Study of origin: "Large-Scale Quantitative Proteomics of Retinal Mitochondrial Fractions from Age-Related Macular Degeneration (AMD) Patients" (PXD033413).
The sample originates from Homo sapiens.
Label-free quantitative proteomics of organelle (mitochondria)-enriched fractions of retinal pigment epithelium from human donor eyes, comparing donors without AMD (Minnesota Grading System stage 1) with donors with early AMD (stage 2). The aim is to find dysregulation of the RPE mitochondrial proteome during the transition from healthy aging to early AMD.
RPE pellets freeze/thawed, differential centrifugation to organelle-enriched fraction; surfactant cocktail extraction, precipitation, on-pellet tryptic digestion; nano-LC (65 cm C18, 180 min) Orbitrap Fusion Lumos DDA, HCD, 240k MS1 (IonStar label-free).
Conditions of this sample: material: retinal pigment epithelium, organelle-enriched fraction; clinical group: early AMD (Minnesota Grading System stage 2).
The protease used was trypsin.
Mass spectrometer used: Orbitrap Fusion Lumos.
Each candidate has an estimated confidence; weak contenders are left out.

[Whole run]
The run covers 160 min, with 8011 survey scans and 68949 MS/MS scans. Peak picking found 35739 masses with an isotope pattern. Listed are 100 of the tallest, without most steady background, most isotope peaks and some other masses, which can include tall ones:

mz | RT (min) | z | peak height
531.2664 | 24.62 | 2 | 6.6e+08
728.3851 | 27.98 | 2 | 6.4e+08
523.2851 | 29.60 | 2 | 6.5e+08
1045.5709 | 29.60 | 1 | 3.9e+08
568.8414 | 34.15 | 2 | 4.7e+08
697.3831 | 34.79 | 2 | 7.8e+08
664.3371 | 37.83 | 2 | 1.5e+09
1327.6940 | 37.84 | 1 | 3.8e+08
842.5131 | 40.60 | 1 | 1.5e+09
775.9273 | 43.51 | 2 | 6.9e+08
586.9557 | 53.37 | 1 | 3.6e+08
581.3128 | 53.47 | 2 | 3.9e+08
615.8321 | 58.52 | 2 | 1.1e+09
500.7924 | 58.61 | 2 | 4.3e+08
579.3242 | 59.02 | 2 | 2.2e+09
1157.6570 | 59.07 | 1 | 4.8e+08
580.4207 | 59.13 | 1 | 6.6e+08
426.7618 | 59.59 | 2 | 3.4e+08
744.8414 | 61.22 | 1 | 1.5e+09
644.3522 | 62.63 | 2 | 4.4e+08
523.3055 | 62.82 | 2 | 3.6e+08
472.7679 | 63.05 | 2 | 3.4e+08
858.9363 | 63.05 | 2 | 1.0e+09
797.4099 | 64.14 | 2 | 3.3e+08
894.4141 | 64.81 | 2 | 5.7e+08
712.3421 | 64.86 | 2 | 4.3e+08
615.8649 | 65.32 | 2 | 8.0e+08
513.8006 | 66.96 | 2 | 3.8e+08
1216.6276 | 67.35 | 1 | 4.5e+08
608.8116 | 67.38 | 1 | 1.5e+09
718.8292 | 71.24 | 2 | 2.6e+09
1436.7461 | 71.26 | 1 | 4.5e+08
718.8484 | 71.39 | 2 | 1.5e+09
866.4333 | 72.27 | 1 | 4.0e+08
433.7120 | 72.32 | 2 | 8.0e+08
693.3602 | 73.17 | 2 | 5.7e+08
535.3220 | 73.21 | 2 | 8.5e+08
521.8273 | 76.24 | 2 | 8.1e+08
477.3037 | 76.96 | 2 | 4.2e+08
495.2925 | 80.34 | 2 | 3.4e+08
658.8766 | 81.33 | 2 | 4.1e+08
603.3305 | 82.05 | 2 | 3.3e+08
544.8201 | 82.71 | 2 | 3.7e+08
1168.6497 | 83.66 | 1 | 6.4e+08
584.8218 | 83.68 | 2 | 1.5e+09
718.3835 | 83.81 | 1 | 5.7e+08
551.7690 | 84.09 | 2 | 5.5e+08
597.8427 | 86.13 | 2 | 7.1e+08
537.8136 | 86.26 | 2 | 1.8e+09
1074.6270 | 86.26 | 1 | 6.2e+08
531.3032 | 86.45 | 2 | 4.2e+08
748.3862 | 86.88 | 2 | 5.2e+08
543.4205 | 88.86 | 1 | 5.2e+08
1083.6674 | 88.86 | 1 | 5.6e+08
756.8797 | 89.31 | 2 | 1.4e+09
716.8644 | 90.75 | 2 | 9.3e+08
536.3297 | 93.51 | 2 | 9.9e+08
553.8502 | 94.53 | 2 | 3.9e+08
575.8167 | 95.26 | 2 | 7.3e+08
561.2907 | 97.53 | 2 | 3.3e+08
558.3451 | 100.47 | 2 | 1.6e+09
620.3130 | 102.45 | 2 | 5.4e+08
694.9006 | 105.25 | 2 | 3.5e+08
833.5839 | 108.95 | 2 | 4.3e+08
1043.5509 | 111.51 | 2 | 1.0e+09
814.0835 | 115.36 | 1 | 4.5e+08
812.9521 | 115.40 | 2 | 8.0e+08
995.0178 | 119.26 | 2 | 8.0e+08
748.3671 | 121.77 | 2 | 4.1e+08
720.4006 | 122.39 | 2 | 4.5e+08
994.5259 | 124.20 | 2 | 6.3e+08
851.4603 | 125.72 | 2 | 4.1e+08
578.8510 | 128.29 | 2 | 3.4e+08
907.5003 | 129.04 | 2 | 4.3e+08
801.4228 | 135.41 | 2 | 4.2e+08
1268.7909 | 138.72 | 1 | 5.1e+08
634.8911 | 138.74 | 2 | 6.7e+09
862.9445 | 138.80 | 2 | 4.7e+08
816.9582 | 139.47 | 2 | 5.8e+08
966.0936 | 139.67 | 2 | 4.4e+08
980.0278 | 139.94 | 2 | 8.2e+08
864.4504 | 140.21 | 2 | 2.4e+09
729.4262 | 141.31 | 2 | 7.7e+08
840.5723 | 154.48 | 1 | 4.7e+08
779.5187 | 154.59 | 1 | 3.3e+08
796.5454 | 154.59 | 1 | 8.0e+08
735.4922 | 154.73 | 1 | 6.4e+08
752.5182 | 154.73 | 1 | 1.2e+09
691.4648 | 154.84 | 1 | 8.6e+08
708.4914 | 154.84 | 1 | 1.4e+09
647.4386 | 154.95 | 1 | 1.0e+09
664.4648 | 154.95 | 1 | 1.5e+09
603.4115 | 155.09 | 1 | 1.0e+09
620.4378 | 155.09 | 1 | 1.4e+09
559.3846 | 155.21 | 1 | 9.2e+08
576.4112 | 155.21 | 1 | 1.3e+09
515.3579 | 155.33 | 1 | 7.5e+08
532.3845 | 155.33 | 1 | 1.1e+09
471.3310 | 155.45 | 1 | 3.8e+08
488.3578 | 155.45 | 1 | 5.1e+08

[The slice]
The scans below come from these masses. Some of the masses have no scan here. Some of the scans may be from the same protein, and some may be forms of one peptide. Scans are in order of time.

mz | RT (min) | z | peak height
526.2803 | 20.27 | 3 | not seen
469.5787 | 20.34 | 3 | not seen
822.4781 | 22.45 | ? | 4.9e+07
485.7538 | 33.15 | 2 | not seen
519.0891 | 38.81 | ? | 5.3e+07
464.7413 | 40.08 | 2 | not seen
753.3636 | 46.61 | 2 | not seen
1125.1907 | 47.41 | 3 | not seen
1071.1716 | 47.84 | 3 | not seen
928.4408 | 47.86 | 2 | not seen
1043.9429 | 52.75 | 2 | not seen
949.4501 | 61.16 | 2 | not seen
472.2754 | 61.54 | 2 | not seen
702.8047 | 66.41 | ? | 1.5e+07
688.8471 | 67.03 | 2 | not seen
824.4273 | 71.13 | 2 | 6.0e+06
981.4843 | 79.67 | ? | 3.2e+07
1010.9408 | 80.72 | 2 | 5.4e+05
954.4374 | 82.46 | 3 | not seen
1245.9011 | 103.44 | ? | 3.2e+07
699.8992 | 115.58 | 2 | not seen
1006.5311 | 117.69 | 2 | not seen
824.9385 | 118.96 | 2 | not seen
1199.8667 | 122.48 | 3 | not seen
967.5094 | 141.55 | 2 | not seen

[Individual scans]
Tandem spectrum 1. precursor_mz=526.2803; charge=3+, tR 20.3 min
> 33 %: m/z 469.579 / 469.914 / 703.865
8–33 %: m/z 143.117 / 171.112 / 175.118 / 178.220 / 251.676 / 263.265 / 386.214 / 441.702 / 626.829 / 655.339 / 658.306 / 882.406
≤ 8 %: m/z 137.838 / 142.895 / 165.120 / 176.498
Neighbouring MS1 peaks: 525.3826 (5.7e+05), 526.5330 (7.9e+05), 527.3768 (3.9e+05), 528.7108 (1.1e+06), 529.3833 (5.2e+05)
Call: AVPGGQRPDNAKPNR (confidence 90%)
Matched peaks: a2 (143.117), b2 (171.112), y1 (175.118), y3 (386.214), y13³⁺ (469.579), y13³⁺+i (469.914), y11²⁺ (626.829), y12²⁺ (655.339), y13²⁺ (703.865)

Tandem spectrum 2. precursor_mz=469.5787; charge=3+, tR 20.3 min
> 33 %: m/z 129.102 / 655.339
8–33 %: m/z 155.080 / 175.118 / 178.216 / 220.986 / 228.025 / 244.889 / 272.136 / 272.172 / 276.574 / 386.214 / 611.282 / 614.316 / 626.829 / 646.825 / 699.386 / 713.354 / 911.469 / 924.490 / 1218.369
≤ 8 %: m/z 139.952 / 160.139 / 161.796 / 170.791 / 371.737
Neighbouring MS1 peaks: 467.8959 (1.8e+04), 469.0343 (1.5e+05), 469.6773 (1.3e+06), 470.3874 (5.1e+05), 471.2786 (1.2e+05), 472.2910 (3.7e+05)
Relative to scan 1, this peptide measures about 170.10 Da lighter. Recurring here: scan 1's y1, y3, y11²⁺ and y12²⁺.
Call: PGGQRPDNAKPNR (confidence 99%)
Matched peaks: b2 (155.080), y1 (175.118), y2-NH3 (272.136), y3 (386.214), y11²⁺ (626.829), y12-NH3²⁺ (646.825), y12²⁺ (655.339), y6 (699.386), y8 (911.469)

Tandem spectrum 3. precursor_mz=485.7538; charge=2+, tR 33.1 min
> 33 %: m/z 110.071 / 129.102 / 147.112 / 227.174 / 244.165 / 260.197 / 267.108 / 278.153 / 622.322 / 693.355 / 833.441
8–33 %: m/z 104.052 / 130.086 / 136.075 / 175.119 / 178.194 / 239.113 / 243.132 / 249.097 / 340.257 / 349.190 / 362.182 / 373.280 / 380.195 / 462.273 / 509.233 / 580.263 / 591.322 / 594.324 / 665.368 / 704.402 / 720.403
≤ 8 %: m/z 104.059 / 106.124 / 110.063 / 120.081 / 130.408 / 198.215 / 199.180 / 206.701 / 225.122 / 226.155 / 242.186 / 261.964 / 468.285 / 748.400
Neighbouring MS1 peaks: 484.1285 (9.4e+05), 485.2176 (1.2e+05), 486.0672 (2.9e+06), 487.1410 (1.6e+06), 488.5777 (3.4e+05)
Call: HEIELAMK (confidence 99%)
Matched peaks: Imm-M (104.052), Imm-H (110.071), y1-H2O (129.102), y1-NH3 (130.086), y1 (147.112), internal EI-H2O (225.122), a2 (239.113), internal EI (243.132), b2-H2O (249.097), b2 (267.108), y2 (278.153), y3 (349.190), b3-H2O (362.182), b3 (380.195), y4 (462.273), b4 (509.233), y5 (591.322), a5 (594.324), b5 (622.322), b6 (693.355), y6 (704.402), y7 (833.441)

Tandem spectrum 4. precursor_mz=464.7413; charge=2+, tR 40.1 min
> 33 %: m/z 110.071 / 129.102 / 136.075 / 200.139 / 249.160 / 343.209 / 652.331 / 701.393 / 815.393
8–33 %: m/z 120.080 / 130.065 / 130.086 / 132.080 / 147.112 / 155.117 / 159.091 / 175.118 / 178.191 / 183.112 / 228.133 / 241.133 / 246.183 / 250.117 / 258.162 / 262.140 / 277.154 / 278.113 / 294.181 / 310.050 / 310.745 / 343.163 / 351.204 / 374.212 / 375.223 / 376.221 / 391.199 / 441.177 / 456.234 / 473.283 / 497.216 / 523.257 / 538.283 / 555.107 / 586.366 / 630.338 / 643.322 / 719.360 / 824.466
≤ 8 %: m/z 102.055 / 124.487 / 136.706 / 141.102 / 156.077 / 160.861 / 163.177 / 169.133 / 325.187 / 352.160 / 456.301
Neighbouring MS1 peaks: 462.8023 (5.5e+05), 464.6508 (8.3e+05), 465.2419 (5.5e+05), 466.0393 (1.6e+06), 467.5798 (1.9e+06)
Call: IYNYLDK (confidence 50%); LYNYLDK (confidence 50%)
Mass alone cannot separate the I and L versions.
Matched peaks for the leading candidate: y1-H2O (129.102), y1-NH3 (130.086), Imm-Y (136.075), y1 (147.112), a2 (249.160), y2 (262.140), b2 (277.154), y3 (375.223), b3 (391.199), internal YNY (441.177), prec-NH3²⁺ (456.234), y4 (538.283), y5 (652.331), y6 (815.393)

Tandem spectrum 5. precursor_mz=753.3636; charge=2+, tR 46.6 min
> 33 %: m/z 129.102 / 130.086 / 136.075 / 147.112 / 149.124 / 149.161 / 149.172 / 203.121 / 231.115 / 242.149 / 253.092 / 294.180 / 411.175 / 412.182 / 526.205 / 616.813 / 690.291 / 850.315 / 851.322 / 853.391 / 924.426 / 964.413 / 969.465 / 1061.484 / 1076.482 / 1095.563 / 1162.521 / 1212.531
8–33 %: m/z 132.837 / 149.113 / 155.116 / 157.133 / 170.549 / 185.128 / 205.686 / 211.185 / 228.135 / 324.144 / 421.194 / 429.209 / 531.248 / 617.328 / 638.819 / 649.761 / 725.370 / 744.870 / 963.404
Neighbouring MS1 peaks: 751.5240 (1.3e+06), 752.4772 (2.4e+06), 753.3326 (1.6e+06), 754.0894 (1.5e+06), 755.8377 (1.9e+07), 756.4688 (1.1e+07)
Call: VMITHC[+57.0215]NLNEFK (confidence 99%)
Matched peaks: y1-H2O (129.102), y1-NH3 (130.086), y1 (147.112), a2 (203.121), b2 (231.115), y2 (294.180), y8²⁺ (531.248), y7 (924.426), b8 (969.465), y8 (1061.484), y9 (1162.521), b10 (1212.531)

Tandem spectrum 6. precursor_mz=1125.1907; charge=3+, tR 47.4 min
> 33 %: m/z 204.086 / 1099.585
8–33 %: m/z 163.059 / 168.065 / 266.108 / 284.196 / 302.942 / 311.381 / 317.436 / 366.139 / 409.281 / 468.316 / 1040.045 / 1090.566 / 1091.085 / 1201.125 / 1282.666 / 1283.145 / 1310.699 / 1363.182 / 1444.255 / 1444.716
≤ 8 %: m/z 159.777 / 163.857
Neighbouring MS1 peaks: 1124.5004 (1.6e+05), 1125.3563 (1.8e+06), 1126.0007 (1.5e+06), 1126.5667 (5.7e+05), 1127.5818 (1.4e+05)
Call: unidentified

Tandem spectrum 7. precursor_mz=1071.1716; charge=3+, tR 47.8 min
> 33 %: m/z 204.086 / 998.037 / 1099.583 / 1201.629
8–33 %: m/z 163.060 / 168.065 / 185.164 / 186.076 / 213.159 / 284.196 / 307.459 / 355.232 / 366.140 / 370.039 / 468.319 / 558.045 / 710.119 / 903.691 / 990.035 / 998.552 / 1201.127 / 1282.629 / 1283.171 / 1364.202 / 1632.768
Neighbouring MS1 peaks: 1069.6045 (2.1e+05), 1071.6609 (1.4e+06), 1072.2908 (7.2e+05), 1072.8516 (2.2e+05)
Call: unknown

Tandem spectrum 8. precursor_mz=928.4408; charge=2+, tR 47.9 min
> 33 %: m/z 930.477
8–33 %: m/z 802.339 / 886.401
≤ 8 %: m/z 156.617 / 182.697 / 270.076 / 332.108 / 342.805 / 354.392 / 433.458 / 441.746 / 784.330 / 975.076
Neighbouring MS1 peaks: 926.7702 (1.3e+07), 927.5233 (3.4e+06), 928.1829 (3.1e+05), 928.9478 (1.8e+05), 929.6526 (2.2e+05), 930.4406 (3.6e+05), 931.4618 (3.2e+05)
Call: TGRHSSGQDKPHETYR (confidence 60%)
Matched peaks: y7 (930.477)

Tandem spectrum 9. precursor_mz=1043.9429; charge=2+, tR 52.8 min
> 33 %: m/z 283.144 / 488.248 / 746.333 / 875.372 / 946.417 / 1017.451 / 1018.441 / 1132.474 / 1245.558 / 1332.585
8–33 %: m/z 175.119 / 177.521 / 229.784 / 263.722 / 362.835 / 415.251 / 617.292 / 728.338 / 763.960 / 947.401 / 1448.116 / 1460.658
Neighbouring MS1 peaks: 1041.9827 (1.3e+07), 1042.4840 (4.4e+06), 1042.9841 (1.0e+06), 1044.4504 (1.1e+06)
Call: YFDNSQSLDAAEEEPSER (confidence 99%)
Matched peaks: y1 (175.119), a2 (283.144), y4 (488.248), y5 (617.292), y6 (746.333), y7 (875.372), y8 (946.417), y9 (1017.451), y10 (1132.474), y11 (1245.558), y12 (1332.585), y13 (1460.658)

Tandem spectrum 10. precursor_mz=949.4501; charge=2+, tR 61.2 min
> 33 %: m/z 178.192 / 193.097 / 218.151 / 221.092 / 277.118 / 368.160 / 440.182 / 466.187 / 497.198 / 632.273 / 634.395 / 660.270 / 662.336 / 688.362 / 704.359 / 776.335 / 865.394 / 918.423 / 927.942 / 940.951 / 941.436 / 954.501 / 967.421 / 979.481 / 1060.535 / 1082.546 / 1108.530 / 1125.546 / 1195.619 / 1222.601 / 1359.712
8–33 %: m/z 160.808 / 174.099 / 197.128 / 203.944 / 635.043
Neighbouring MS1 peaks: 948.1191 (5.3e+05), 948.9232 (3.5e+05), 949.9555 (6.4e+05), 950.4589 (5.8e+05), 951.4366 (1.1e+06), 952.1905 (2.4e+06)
Call: GYFEYIEEN[+0.9840]KYSRAK (confidence 60%)
Matched peaks: a2 (193.097), y2 (218.151), b2 (221.092), b3 (368.160), internal YFE (440.182), b4 (497.198), a5 (632.273), b5 (660.270), prec-NH3²⁺ (940.951), y8-NH3 (979.481), y9-NH3 (1108.530), y9 (1125.546)

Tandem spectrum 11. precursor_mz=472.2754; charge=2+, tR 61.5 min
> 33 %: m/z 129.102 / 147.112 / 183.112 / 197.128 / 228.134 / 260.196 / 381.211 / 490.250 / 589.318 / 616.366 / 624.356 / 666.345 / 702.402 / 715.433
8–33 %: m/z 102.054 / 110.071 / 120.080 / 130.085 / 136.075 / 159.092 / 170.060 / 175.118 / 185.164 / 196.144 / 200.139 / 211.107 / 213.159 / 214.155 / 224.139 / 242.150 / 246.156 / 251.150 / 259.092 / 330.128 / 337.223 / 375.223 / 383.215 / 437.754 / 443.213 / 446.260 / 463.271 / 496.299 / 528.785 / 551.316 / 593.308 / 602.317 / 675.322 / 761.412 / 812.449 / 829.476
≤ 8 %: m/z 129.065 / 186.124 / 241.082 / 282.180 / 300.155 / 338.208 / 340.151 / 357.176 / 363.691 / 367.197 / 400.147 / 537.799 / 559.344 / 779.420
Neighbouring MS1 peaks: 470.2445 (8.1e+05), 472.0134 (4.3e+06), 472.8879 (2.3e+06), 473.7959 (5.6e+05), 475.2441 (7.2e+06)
Call: QLIVDDLK (confidence 99%)
Matched peaks: y1-H2O (129.102), y1-NH3 (130.085), y1 (147.112), a2 (214.155), b2-H2O (224.139), b2 (242.150), y2 (260.196), internal VDD (330.128), b3-H2O (337.223), b3-NH3 (338.208), y3 (375.223), internal IVDD (443.213), prec-H2O²⁺ (463.271), y4 (490.250), b5-H2O (551.316), y5 (589.318), b6-H2O (666.345), y6 (702.402), b7-H2O (779.420)

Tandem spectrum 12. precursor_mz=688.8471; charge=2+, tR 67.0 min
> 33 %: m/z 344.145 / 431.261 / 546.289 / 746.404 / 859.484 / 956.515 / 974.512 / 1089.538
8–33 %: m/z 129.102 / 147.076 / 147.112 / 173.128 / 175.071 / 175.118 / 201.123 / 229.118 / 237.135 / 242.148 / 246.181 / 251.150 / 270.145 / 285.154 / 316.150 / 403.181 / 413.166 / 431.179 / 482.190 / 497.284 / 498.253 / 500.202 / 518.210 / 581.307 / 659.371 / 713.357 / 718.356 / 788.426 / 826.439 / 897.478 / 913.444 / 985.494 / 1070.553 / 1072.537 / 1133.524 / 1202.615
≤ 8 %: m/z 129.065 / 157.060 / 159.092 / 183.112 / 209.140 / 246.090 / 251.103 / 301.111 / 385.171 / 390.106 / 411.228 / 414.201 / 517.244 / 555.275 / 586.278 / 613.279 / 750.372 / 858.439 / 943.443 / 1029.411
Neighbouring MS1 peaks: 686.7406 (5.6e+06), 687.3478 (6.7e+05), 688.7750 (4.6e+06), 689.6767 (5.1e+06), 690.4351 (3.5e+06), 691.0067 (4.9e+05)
Call: SSLDDLSIDGQVK (confidence 99%)
Matched peaks: y1-H2O (129.102), a2 (147.076), y1 (147.112), b2-H2O (157.060), internal SL-CO (173.128), b2 (175.071), internal SL-H2O (183.112), internal SL (201.123), internal LD (229.118), y2 (246.181), b3-H2O (270.145), internal GQV (285.154), internal SLD (316.150), internal LDD (344.145), b4-H2O (385.171), b4 (403.181), internal IDGQ (414.201), internal SLDD (431.179), y4 (431.261), b5-H2O (500.202), b5 (518.210), y5 (546.289), b6-H2O (613.279), y6 (659.371), y7 (746.404), y8 (859.484), y9 (974.512), y10 (1089.538), y11 (1202.615)

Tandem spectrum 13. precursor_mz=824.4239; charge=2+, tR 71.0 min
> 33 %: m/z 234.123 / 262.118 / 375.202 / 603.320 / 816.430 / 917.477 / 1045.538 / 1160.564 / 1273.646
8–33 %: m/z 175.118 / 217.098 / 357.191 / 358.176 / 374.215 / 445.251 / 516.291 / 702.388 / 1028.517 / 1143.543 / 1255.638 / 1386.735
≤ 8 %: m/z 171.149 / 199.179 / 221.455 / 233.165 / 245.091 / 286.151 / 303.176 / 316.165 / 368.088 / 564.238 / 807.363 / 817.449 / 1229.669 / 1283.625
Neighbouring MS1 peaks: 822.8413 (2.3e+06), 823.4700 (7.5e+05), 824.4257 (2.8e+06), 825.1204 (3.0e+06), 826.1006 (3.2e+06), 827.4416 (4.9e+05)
Call: NFILDQTNVSAAAQR (confidence 99%)
Matched peaks: y1 (175.118), a2 (234.123), b2-NH3 (245.091), b2 (262.118), y2-NH3 (286.151), y2 (303.176), b3-H2O (357.191), b3-NH3 (358.176), y3 (374.215), b3 (375.202), y4 (445.251), y5 (516.291), y7 (702.388), y8 (816.430), y9 (917.477), b9 (1045.538), y11-NH3 (1143.543), y11 (1160.564), y12-H2O (1255.638), y12 (1273.646), y13 (1386.735)

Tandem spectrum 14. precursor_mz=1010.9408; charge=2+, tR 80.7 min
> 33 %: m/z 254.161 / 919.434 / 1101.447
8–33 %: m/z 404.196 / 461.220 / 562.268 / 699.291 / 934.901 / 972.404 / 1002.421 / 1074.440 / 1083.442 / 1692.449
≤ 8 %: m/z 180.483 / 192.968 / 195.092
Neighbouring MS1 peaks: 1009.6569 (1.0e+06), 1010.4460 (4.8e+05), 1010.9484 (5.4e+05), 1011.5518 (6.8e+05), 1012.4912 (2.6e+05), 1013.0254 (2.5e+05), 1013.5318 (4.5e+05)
Call: none found

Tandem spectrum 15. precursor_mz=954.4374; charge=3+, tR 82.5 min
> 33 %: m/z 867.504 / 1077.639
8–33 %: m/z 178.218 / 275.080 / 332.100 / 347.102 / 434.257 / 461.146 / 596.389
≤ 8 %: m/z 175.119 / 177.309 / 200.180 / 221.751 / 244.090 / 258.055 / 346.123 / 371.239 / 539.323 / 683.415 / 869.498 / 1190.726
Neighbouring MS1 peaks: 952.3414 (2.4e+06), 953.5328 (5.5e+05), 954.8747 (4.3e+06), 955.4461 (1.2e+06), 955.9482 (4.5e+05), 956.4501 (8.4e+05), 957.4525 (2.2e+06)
Call: NC[+57.0215]GEIFC[+57.0215]NAC[+57.0215]SDNELPLPSSPKPVR (confidence 90%)
Matched peaks: y1 (175.119), internal NE (244.090), b2-NH3 (258.055), b2 (275.080), b3 (332.100), internal C[+57.0215]GE (347.102), y3 (371.239), y8²⁺ (434.257), b4 (461.146), y10²⁺ (539.323), y5 (596.389), y6 (683.415), y8 (867.504), y10 (1077.639), y11 (1190.726)

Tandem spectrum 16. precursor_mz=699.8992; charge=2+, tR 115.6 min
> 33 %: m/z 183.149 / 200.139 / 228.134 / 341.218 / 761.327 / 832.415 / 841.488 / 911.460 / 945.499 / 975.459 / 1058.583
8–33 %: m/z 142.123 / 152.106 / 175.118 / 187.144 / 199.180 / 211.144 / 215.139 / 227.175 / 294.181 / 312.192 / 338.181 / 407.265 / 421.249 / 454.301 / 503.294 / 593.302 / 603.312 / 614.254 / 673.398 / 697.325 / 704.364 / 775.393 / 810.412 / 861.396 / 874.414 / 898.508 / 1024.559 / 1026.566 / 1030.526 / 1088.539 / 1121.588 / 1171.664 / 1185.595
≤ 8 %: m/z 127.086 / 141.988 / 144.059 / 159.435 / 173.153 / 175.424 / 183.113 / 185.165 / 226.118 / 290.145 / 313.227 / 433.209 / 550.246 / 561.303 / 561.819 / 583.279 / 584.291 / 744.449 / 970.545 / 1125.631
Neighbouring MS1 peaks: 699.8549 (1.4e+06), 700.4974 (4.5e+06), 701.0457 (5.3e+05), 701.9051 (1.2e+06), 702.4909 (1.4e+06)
Call: NLLLLGATAIEDR (confidence 99%)
Matched peaks: y1 (175.118), a2 (200.139), b2 (228.134), y2 (290.145), b3 (341.218), b4 (454.301), y5 (603.312), y7 (775.393), y8 (832.415), y9 (945.499), y10 (1058.583), y11 (1171.664)
Another precursor seems to contribute: LTPITIFM[+15.9949]EYR/2 at m/z 700.37, with b2 (215.139), b3 (312.192), y2 (338.181), y5 (761.327), y6 (874.414), y7 (975.459), y8 (1088.539), y9 (1185.595)

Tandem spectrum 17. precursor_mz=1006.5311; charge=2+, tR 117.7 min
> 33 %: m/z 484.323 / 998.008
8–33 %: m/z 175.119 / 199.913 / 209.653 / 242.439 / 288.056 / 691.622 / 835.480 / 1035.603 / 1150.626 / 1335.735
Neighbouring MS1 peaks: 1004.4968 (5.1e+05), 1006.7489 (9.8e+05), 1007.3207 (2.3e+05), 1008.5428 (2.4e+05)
Call: QFGPTFALDTVHVDPVIR (confidence 90%)
Matched peaks: y1 (175.119), y4 (484.323), y7 (835.480), prec-NH3²⁺ (998.008), y9 (1035.603), y10 (1150.626)

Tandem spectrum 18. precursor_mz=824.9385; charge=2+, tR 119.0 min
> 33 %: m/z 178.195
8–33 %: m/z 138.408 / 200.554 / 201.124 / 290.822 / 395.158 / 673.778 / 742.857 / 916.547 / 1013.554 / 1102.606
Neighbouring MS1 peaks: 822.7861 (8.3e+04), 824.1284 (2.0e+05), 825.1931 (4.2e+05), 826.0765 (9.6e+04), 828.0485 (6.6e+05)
Call: ISSQMWLQLSQSLK (confidence 60%)
Matched peaks: b2 (201.124), y8 (916.547), y9 (1102.606)

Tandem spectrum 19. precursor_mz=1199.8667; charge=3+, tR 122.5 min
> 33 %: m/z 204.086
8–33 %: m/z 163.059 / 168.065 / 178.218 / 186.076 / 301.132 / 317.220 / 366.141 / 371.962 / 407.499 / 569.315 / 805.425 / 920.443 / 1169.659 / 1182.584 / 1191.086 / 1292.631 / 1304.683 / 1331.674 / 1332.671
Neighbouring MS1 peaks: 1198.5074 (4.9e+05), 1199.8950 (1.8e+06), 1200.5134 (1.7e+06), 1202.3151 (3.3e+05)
Call: YHYN[+1216.4229]ASLLDGTLLDSTWNLGK (confidence 90%)
Matched peaks: ox HexNAc-2H2O (168.065), ox HexNAc-H2O (186.076), ox HexNAc (204.086), b2 (301.132), y3 (317.220), ox HexHexNAc (366.141), y7 (805.425), y8 (920.443), Y0²⁺ (1191.086), Y1²⁺ (1292.631), y12 (1304.683)

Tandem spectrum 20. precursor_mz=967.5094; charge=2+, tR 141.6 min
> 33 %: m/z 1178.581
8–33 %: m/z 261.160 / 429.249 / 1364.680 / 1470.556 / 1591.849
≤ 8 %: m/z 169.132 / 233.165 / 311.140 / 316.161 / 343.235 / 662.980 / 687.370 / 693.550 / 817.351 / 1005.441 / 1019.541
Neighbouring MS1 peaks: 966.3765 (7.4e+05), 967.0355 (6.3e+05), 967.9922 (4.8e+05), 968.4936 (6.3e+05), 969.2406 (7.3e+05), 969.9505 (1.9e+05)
Call: unassigned

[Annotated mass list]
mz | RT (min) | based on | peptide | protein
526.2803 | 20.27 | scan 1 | AVPGGQRPDNAKPNR | SLC38A10
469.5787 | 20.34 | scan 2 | PGGQRPDNAKPNR | SLC38A10
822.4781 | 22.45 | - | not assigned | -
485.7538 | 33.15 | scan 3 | HEIELAMK | RUFY2
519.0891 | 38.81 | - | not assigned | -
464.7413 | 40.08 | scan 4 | IYNYLDK (I or L uncertain) | C4B (or a close relative)
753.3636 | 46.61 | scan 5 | VMITHC[+57.0215]NLNEFK | GALNT7
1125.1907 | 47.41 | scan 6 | not assigned | -
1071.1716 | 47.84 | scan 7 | not assigned | -
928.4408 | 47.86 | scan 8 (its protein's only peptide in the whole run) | TGRHSSGQDKPHETYR (uncertain) | GTF3C1, if the peptide is right (rests on one peptide)
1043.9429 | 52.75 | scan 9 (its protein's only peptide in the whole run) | YFDNSQSLDAAEEEPSER | TTC17 (rests on one peptide)
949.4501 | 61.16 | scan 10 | GYFEYIEEN[+0.9840]KYSRAK (uncertain) | HNRNPU, if the peptide is right
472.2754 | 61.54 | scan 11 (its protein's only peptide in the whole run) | QLIVDDLK | SPRY1 (rests on one peptide)
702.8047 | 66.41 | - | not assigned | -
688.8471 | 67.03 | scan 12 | SSLDDLSIDGQVK | ABHD6
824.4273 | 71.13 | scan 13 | NFILDQTNVSAAAQR | HNRNPU
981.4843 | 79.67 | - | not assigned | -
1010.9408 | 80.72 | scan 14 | not assigned | -
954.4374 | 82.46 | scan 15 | NC[+57.0215]GEIFC[+57.0215]NAC[+57.0215]SDNELPLPSSPKPVR | RUFY2
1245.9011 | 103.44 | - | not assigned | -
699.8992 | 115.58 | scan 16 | NLLLLGATAIEDR | ATP8A2
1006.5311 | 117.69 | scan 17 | QFGPTFALDTVHVDPVIR | NLRX1
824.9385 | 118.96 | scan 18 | ISSQMWLQLSQSLK (uncertain) | HFE, if the peptide is right
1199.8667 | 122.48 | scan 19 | YHYN[+1216.4229]ASLLDGTLLDSTWNLGK | FKBP9
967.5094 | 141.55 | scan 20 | not assigned | -

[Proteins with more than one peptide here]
- Scans 1 and 2: 2 peptides of Solute carrier family 38 member 10 (SLC38A10, Q9HBR0). These scans cover residues 1025-1039 of its 1119 residues.
- Scans 3 and 15: 2 peptides of RUN and FYVE domain-containing protein 2 (RUFY2, Q8WXA3). These scans cover residues 327-334 and 564-588 of its 606 residues.